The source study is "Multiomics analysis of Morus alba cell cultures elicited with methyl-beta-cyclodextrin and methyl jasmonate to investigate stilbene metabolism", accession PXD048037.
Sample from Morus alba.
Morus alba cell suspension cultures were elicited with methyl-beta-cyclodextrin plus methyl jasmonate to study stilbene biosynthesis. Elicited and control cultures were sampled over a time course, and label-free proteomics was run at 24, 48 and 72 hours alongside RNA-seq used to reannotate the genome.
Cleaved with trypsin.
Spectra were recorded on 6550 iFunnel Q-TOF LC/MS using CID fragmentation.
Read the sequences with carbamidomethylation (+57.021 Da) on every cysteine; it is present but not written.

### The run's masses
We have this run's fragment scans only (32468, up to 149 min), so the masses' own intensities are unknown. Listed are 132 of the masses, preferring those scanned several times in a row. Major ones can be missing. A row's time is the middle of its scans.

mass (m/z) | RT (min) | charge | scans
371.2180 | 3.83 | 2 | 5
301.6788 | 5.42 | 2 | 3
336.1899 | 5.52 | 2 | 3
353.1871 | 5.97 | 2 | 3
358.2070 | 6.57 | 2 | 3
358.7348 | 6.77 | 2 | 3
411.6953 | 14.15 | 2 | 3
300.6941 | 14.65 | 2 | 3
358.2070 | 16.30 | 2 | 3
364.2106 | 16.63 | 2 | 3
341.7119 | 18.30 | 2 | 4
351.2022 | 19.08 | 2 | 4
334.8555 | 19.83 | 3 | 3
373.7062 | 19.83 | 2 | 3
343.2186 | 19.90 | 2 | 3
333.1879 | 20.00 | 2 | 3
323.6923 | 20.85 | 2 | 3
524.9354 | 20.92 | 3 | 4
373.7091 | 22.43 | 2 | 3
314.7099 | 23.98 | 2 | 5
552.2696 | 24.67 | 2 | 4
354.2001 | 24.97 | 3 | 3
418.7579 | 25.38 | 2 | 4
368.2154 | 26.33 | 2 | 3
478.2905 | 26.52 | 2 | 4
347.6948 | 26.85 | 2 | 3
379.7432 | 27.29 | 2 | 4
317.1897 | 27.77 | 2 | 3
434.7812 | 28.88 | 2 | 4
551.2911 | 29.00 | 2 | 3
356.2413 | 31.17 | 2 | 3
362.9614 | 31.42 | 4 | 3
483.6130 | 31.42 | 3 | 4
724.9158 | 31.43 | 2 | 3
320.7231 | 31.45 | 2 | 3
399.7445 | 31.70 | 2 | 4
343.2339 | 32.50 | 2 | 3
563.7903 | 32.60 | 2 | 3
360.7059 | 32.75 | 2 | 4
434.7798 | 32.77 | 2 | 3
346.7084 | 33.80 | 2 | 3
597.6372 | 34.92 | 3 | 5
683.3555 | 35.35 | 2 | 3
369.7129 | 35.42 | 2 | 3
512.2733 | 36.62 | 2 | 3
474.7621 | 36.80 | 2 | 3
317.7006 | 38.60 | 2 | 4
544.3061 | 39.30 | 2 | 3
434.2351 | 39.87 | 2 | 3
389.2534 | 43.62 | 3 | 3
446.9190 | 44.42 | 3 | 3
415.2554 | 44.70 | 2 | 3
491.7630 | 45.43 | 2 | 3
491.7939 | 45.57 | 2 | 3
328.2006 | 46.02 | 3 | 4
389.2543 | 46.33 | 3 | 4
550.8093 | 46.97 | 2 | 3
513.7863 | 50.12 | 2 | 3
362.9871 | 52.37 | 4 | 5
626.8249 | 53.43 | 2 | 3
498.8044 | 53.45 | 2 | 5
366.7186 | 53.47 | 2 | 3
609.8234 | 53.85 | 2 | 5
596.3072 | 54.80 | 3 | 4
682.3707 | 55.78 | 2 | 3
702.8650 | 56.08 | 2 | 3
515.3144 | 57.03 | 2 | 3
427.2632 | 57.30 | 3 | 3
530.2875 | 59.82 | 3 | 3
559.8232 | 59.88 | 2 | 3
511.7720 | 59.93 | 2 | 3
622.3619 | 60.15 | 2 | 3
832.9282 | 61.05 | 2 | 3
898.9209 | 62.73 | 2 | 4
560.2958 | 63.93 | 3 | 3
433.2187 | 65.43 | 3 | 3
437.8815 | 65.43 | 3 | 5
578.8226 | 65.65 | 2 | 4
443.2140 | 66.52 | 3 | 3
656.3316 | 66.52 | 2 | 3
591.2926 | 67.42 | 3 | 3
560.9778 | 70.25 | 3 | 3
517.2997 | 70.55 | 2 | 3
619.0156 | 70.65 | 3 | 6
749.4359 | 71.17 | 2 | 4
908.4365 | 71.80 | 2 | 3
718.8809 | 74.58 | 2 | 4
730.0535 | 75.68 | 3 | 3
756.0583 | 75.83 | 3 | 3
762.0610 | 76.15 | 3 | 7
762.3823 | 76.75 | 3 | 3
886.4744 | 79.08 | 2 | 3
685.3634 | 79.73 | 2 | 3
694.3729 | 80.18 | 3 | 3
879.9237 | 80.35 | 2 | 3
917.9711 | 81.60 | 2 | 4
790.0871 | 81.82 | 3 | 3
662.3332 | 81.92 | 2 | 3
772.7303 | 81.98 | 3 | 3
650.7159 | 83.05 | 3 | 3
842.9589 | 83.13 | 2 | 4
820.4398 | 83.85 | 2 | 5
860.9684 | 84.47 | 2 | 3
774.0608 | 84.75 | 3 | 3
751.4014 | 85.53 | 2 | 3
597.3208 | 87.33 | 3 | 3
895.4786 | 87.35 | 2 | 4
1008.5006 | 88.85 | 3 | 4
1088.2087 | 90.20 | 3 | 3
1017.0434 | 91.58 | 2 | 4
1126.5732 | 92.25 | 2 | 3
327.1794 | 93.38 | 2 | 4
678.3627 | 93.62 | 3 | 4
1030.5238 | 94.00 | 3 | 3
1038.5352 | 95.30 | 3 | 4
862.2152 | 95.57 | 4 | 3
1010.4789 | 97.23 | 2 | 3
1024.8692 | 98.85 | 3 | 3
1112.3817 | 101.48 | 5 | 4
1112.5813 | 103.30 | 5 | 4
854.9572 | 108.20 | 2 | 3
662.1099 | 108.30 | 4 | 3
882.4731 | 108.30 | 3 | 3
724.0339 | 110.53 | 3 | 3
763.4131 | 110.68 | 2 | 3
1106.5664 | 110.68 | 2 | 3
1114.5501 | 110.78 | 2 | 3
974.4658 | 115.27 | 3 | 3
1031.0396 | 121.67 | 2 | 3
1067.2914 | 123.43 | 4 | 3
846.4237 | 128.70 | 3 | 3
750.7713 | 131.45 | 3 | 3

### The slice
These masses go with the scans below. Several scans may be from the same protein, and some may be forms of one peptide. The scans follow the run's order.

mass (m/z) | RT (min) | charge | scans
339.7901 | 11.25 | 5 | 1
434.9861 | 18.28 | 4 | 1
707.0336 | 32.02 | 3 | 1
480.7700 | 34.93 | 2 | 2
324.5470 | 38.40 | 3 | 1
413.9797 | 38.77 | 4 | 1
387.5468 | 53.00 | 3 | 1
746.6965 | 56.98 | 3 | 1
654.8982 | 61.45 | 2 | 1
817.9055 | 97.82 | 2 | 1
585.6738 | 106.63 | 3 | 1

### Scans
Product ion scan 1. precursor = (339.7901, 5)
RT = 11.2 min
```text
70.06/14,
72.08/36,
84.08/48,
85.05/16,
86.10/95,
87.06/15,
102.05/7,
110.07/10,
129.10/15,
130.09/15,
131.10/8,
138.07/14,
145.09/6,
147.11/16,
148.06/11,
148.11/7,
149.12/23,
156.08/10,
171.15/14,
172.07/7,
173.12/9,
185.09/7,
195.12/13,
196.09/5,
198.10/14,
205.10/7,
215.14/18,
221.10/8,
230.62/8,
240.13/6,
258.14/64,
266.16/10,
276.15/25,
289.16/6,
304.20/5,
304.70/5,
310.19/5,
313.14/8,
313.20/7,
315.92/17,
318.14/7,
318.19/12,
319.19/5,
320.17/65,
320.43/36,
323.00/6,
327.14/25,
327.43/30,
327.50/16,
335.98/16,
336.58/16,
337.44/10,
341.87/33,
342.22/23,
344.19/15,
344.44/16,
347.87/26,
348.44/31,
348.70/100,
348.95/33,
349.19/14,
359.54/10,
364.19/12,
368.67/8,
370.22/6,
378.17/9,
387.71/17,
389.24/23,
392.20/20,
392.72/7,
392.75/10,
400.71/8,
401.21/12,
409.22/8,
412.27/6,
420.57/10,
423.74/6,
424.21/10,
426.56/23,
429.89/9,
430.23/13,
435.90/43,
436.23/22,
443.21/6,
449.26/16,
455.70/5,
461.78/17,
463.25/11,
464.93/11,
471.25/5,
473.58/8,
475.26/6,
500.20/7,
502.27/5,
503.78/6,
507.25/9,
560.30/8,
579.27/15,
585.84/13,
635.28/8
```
Fragment matches: y1 = 147.11 | y2 = 276.15 | y3 = 389.24 | y3++ = 195.12 | y7++ = 392.75 | y10++ = 585.84 | b2 = 266.16 | b3++ = 198.10 | b5++ = 327.14 | b7++ = 455.70 | b11+++ = 435.90 | b12+++ = 473.58 | y1-H2O = 129.10 | y1-NH3 = 130.09 | y2-H2O = 258.14 | b3-NH3 = 378.17 | b5-H2O = 635.28 | b5-H2O++ = 318.14 | prec-H2O^5 = 335.98 | imm(P) = 70.06 | imm(K-NH3) = 84.08 | imm(L/I) = 86.10 | imm(H) = 110.07
Shortlist:
1) HKEEEEKKPGLLEK selected as M+1 (0.98)
From: Dehydrin ERD10 (L484_011671, W9RF95, Morus notabilis)

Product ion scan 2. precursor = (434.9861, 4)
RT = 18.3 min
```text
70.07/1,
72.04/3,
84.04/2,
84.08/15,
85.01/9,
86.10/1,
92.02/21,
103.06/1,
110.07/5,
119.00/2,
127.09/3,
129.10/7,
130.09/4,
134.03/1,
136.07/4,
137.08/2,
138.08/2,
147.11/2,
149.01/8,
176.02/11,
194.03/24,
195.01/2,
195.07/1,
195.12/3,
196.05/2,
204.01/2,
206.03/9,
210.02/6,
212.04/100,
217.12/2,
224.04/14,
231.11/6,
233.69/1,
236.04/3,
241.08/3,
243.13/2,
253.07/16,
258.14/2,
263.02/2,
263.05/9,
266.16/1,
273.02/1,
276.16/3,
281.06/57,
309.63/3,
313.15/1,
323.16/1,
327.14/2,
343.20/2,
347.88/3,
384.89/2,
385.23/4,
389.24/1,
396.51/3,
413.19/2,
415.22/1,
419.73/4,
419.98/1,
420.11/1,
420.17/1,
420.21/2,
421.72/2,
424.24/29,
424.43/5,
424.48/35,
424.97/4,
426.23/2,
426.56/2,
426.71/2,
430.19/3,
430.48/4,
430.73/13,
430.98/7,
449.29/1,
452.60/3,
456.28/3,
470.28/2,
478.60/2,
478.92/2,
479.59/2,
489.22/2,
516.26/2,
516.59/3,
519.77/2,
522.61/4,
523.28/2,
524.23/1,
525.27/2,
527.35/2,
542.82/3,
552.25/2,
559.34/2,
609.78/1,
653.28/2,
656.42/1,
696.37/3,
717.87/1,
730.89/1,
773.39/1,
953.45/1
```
Fragment matches: y1 = 147.11 | y2 = 276.16 | y3 = 389.24 | y5 = 559.34 | y9++ = 542.82 | b2 = 266.16 | b5 = 653.28 | y1-H2O = 129.10 | y1-NH3 = 130.09 | prec-H2O++++ = 430.48 | prec-NH3++++ = 430.73 | imm(P) = 70.07 | imm(K-NH3) = 84.08 | imm(L/I) = 86.10 | imm(H) = 110.07 | prec-NH3++++ M+1 = 430.98
Shortlist:
1) HKEEEEKK[Carbamyl]PGLLEK (0.20)
2) HKEEEEK[Carbamyl]KPGLLEK (0.20)
3) something else (0.60)
From: Dehydrin ERD10 (L484_011671, W9RF95, Morus notabilis), if the peptide is right

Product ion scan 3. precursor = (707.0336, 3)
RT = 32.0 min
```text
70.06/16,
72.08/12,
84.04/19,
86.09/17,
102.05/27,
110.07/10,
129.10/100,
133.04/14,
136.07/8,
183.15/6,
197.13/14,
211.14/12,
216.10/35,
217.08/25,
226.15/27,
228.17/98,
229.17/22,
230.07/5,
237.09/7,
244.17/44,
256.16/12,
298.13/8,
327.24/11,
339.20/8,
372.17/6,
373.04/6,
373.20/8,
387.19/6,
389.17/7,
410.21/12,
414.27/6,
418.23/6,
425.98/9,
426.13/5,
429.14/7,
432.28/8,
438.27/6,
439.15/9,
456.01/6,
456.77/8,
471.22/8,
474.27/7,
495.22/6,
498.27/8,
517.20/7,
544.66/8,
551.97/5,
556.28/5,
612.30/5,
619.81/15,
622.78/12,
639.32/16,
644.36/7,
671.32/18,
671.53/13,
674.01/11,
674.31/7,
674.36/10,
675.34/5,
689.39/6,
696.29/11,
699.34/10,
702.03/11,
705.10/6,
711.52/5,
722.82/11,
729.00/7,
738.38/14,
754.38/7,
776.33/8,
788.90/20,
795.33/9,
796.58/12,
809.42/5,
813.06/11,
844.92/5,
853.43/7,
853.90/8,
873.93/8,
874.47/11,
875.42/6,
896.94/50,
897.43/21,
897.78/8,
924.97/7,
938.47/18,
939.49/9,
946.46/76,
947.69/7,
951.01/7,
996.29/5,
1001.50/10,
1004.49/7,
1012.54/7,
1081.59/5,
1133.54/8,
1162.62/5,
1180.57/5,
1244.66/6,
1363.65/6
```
Fragment matches: y2 = 244.17 | y6 = 738.38 | y7 = 875.42 | y10 = 1180.57 | y14++ = 788.90 | y15++ = 853.43 | y16++ = 896.94 | y17++ = 946.46 | y18+++ = 674.01 | b2 = 228.17 | b3 = 327.24 | b4 = 414.27 | b11 = 1081.59 | b12 = 1244.66 | b15++ = 809.42 | b17++ = 938.47 | y1-H2O = 129.10 | y2-H2O = 226.15 | y18-H2O++ = 1001.50 | b2-NH3 = 211.14 | PVAA internal = 339.20 | AYH internal = 372.17 | VSEA internal = 387.19 | imm(P) = 70.06 | imm(V) = 72.08 | imm(H) = 110.07 | imm(Y) = 136.07
Shortlist:
1) VKVSEAQ[Deamidated]PVAAYHHVEEPK (0.90)
From: Dehydrin ERD10 (L484_011671, W9RF95, Morus notabilis)

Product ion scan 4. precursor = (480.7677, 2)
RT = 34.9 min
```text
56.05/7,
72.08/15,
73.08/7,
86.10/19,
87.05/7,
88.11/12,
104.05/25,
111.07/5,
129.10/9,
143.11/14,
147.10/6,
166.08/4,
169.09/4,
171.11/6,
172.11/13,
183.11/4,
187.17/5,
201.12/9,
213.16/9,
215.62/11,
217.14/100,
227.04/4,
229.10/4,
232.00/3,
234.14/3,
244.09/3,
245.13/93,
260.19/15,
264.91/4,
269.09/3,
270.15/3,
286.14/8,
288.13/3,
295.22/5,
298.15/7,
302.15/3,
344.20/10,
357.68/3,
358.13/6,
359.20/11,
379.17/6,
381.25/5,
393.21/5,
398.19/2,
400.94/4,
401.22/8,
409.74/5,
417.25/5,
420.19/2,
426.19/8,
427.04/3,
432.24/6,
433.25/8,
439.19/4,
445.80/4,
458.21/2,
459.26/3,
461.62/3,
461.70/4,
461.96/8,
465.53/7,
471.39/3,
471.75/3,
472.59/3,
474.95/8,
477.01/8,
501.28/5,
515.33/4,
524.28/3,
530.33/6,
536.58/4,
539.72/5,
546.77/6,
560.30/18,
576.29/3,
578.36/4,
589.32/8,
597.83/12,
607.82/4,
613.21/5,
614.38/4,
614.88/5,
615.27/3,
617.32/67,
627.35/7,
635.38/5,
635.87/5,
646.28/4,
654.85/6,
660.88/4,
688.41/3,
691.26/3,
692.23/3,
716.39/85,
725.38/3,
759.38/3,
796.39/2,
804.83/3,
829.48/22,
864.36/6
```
Fragment matches: y2 = 260.19 | y4 = 432.24 | y6 = 560.30 | y7 = 617.32 | y8 = 716.39 | y9 = 829.48 | b2 = 245.13 | b3 = 344.20 | b4 = 401.22 | a2 = 217.14 | prec-H2O++ = 471.75 | LV internal = 213.16 | imm(V) = 72.08 | imm(L/I) = 86.10 | imm(M) = 104.05
Shortlist:
1) MLVGGAGDIK (0.90)
From: T-complex protein 1 subunit zeta (L484_008659, W9SBA0, Morus notabilis)

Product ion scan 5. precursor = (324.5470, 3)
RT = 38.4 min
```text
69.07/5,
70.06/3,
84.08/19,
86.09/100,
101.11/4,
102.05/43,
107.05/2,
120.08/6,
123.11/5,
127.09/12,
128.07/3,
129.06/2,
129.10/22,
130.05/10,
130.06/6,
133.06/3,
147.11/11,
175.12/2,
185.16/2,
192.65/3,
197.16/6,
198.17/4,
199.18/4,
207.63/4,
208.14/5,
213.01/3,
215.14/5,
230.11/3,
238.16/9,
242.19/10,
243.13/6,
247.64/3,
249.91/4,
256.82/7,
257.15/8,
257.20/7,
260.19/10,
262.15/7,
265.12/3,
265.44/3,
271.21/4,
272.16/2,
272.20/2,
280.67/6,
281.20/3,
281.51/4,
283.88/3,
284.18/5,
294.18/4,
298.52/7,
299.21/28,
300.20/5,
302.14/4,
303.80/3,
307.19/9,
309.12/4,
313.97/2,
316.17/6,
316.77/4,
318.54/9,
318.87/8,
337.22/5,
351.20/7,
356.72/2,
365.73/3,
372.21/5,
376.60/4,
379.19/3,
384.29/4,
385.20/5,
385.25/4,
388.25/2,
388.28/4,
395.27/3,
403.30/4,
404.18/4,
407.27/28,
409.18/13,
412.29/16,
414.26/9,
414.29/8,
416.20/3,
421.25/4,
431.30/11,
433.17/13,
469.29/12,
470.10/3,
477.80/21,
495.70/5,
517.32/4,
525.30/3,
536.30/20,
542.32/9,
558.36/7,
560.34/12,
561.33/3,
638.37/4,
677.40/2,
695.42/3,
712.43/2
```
Fragment matches: y2 = 260.19 | y3 = 431.30 | y4 = 560.34 | y4++ = 280.67 | y5++ = 337.22 | b3 = 299.21 | b4 = 412.29 | b6 = 712.43 | b6++ = 356.72 | y4-NH3++ = 272.16 | y6-NH3++ = 385.25 | b3-H2O = 281.20 | b4-NH3 = 395.27 | b6-NH3 = 695.42 | a1 = 101.11 | a3 = 271.21 | prec-H2O+++ = 318.54 | prec-NH3+++ = 318.87 | imm(L/I) = 86.09
Shortlist:
1) KGILEK[Carbamyl]IK (0.80)
2) something else (0.20)
From: Dehydrin ERD10 (L484_011671, W9RF95, Morus notabilis), if the peptide is right

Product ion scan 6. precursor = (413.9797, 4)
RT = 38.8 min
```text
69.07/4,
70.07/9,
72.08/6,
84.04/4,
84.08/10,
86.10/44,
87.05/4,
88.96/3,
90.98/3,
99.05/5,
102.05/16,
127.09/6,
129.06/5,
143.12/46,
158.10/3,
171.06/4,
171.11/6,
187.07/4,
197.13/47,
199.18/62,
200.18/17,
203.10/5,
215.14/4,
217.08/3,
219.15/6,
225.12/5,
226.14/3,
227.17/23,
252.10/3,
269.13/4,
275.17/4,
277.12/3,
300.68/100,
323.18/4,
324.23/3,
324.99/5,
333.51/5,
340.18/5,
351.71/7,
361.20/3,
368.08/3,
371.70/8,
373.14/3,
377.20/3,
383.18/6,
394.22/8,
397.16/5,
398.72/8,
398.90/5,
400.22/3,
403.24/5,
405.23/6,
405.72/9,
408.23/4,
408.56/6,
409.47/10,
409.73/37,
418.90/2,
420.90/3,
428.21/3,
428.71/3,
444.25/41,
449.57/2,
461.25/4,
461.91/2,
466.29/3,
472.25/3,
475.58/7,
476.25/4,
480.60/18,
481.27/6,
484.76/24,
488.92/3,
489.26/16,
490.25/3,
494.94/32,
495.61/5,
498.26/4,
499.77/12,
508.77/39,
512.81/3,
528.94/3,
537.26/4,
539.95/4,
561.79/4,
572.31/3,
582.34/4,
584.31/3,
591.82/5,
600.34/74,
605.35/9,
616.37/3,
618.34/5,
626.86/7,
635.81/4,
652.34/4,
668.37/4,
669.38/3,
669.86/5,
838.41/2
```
Fragment matches: nothing assigned
Shortlist: unassigned

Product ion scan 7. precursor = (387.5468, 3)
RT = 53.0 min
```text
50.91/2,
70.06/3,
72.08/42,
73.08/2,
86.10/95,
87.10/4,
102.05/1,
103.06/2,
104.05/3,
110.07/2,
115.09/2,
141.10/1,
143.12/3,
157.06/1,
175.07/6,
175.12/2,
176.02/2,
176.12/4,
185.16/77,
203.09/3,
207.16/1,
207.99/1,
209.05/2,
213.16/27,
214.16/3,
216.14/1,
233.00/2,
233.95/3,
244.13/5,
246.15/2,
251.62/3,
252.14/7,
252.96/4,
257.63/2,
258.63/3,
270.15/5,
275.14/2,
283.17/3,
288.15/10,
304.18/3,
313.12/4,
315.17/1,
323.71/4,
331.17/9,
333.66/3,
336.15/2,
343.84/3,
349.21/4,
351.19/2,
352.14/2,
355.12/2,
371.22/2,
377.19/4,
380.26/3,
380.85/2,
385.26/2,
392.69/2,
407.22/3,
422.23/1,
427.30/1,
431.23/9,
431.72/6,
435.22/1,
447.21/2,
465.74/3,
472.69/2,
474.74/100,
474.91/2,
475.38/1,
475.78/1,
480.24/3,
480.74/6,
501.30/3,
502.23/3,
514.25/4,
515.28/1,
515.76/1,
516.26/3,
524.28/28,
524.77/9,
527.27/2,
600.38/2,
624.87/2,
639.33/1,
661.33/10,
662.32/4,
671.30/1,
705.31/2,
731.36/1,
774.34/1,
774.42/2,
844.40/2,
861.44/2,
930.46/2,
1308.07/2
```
Fragment matches: y1 = 175.12 | y2 = 246.15 | y3 = 377.19 | y4 = 514.25 | y4++ = 257.63 | y5 = 661.33 | y5++ = 331.17 | y6 = 774.42 | y7 = 861.44 | y7++ = 431.23 | y8++ = 474.74 | y9++ = 524.28 | b2 = 213.16 | y7-NH3 = 844.40 | y8-H2O = 930.46 | y8-H2O++ = 465.74 | y9-H2O++ = 515.28 | y9-NH3++ = 515.76 | a2 = 185.16 | SSL-H2O internal = 270.15 | SSL internal = 288.15 | SSLF internal = 435.22 | imm(V) = 72.08 | imm(L/I) = 86.10 | imm(M) = 104.05 | imm(H) = 110.07
Shortlist:
1) LVSSLFHMAR (0.99)
From: Vacuolar protein sorting-associated protein 4 (L484_022368, W9QRN7, Morus notabilis)

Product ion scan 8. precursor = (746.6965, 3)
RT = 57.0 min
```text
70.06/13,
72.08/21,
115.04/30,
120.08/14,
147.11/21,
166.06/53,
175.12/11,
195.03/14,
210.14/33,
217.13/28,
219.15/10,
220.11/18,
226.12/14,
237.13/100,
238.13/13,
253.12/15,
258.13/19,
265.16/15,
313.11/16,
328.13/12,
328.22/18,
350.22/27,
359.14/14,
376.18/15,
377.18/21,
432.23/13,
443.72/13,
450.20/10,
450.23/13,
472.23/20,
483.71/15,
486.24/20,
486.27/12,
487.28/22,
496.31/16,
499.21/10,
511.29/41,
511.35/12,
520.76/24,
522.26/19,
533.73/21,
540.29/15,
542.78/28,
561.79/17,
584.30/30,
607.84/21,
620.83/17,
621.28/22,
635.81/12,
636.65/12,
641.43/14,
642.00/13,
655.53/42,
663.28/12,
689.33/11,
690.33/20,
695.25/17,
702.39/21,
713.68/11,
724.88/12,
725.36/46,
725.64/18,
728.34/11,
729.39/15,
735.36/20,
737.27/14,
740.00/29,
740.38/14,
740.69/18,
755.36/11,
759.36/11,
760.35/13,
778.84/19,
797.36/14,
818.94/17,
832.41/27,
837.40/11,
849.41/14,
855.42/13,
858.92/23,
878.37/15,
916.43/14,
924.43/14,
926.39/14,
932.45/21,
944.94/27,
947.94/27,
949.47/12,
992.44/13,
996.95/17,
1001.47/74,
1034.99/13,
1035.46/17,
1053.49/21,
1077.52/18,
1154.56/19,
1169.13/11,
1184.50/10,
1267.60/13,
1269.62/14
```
Fragment matches: y1 = 175.12 | y7 = 837.40 | y8 = 924.43 | y9 = 1053.49 | y11 = 1267.60 | y15++ = 858.92 | y16++ = 916.43 | y17++ = 944.94 | y18++ = 1001.47 | y19+++ = 713.68 | b2 = 237.13 | b3 = 350.22 | b5 = 522.26 | b9++ = 486.24 | b10++ = 542.78 | b15++ = 832.41 | y9-H2O = 1035.46 | b11-H2O++ = 584.30 | prec-H2O+++ = 740.69 | imm(V) = 72.08 | imm(F) = 120.08
Shortlist:
1) VHLGDTPHNLTESDFESLAR (0.99)
From: Vacuolar protein sorting-associated protein 4 (L484_022368, W9QRN7, Morus notabilis)

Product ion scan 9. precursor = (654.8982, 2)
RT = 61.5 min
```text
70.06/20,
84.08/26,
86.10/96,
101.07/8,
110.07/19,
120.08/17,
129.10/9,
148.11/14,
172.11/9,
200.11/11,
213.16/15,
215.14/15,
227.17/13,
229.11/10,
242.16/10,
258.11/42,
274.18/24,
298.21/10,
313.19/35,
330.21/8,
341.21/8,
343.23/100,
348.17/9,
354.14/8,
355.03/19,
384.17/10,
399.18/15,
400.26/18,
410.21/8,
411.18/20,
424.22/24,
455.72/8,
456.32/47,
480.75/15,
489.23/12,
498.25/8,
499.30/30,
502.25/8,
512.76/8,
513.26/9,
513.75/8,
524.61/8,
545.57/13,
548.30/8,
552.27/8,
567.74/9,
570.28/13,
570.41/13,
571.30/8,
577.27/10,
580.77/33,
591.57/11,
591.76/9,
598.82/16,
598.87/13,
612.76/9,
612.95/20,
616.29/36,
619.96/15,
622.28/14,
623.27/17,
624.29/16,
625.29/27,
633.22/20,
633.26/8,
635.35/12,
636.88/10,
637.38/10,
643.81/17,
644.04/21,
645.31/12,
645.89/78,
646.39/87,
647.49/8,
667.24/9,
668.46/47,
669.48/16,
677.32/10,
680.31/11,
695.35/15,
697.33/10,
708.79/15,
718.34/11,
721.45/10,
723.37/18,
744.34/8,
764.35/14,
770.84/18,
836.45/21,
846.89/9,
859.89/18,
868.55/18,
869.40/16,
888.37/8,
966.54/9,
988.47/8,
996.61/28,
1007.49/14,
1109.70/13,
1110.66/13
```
Fragment matches: y3 = 343.23 | y4 = 456.32 | y6 = 668.46 | y8 = 868.55 | y9 = 996.61 | y10 = 1109.70 | b2 = 200.11 | b3 = 313.19 | b5 = 570.28 | b9 = 966.54 | y1-H2O = 129.10 | b4-NH3 = 424.22 | b5-H2O = 552.27 | b6-NH3 = 624.29 | b7-NH3 = 723.37 | b8-NH3 = 836.45 | a1 = 101.07 | a2 = 172.11 | prec-H2O++ = 645.89 | prec-NH3++ = 646.39 | imm(P) = 70.06 | imm(K-NH3) = 84.08 | imm(L/I) = 86.10
Shortlist:
1) QALQEAVILPVK (0.99)
From: Vacuolar protein sorting-associated protein 4 (L484_022368, W9QRN7, Morus notabilis)

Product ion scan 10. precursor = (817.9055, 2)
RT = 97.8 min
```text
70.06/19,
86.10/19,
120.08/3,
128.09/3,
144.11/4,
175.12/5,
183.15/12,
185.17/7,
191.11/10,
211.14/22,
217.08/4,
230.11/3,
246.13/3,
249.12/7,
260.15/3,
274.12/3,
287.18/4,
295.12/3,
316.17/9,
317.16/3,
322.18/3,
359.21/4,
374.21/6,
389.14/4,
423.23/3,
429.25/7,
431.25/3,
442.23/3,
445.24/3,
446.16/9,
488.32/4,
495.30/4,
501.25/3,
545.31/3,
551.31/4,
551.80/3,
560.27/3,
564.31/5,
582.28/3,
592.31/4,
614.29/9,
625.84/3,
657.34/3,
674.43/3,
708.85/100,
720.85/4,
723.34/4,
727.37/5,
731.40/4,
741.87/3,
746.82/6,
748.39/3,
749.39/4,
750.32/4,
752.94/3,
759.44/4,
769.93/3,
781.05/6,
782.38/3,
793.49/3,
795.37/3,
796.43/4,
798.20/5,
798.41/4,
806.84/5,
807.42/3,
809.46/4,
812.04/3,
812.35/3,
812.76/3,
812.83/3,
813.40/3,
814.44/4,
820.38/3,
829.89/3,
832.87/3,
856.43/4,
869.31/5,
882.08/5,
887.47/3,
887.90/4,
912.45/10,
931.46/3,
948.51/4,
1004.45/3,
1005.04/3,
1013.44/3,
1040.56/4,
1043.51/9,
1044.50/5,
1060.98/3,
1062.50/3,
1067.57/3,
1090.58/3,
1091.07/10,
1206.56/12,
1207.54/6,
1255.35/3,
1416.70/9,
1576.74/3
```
Fragment matches: y1 = 175.12 | y2 = 322.18 | y4 = 614.29 | y5 = 727.37 | y6 = 798.41 | y7 = 912.45 | y8 = 1043.51 | y9 = 1206.56 | y11 = 1416.70 | y11++ = 708.85 | y12++ = 782.38 | b3 = 316.17 | b4 = 429.25 | b5 = 592.31 | b6 = 723.34 | b7-NH3 = 820.38 | a2 = 191.11 | PL-CO internal = 183.15 | PL internal = 211.14 | imm(P) = 70.06 | imm(L/I) = 86.10
Shortlist:
1) AFPLYMNALEYFR (0.99)
From: Vacuolar protein sorting-associated protein 4 (L484_022368, W9QRN7, Morus notabilis)

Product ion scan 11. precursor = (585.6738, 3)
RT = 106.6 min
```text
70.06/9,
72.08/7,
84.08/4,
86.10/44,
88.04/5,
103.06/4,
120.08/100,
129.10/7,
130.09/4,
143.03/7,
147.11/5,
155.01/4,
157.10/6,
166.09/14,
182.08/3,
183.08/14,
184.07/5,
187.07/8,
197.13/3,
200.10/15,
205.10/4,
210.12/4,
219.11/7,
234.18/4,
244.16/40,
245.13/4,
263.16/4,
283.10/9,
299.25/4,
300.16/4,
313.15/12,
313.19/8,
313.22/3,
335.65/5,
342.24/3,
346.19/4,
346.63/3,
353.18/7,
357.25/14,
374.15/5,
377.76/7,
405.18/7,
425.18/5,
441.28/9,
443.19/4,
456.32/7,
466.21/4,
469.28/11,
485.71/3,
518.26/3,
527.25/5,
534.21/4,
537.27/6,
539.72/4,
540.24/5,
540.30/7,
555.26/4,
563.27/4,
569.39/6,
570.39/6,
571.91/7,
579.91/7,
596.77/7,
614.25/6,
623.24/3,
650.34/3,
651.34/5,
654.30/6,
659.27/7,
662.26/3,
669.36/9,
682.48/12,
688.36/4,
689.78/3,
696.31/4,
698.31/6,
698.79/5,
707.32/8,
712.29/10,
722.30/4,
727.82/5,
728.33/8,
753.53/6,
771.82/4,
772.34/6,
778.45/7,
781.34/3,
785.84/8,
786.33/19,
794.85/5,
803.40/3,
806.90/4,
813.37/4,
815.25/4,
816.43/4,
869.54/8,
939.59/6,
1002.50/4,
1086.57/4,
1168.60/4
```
Fragment matches: y1 = 147.11 | y2 = 244.16 | y3 = 357.25 | y4 = 456.32 | y5 = 569.39 | y6 = 682.48 | y7 = 753.53 | y9 = 939.59 | y15++ = 778.45 | b2 = 200.10 | b3 = 313.19 | b5 = 469.28 | b7 = 669.36 | b8 = 816.43 | b10 = 1002.50 | y1-NH3 = 130.09 | b2-NH3 = 183.08 | b4-NH3 = 353.18 | b7-H2O = 651.34 | b12-H2O = 1168.60 | a5 = 441.28 | GV internal = 157.10 | AF internal = 219.11 | VEA internal = 300.16 | AFAD internal = 405.18 | imm(P) = 70.06 | imm(V) = 72.08 | imm(L/I) = 86.10 | imm(F) = 120.08
Shortlist:
1) AQLGVEAFADALLVIPK (0.99)
From: T-complex protein 1 subunit zeta (L484_008659, W9SBA0, Morus notabilis)

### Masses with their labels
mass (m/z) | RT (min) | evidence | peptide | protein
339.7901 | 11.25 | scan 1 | HKEEEEKKPGLLEK selected as M+1 | Dehydrin ERD10 (W9RF95)
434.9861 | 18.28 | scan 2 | HKEEEEKK[Carbamyl]PGLLEK (only a guess) | Dehydrin ERD10 (W9RF95), if the peptide is right
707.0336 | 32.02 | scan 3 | VKVSEAQ[Deamidated]PVAAYHHVEEPK | Dehydrin ERD10 (W9RF95)
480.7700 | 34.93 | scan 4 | MLVGGAGDIK | T-complex protein 1 subunit zeta (W9SBA0)
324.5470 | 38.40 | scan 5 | KGILEK[Carbamyl]IK (uncertain) | Dehydrin ERD10 (W9RF95), if the peptide is right
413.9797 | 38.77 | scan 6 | unknown | -
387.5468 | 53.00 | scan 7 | LVSSLFHMAR | Vacuolar protein sorting-associated protein 4 (W9QRN7)
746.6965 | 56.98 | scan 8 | VHLGDTPHNLTESDFESLAR | Vacuolar protein sorting-associated protein 4 (W9QRN7)
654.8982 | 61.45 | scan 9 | QALQEAVILPVK | Vacuolar protein sorting-associated protein 4 (W9QRN7)
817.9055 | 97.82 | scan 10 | AFPLYMNALEYFR | Vacuolar protein sorting-associated protein 4 (W9QRN7)
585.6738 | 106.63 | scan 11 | AQLGVEAFADALLVIPK | T-complex protein 1 subunit zeta (W9SBA0)

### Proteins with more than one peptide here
- Scans 1 and 3: 2 peptides of Dehydrin ERD10 (L484_011671, W9RF95, Morus notabilis). These scans cover residues 68-100 of its 252 residues. Scans 2 and 5 may belong here too.
- Scans 4 and 11: 2 peptides of T-complex protein 1 subunit zeta (L484_008659, W9SBA0, Morus notabilis). These scans cover residues 45-54 and 437-453 of its 535 residues.
- Scans 7, 8, 9 and 10: 4 peptides of Vacuolar protein sorting-associated protein 4 (L484_022368, W9QRN7, Morus notabilis). These scans cover residues 28-40, 141-152, 211-220 and 309-328 of its 434 residues.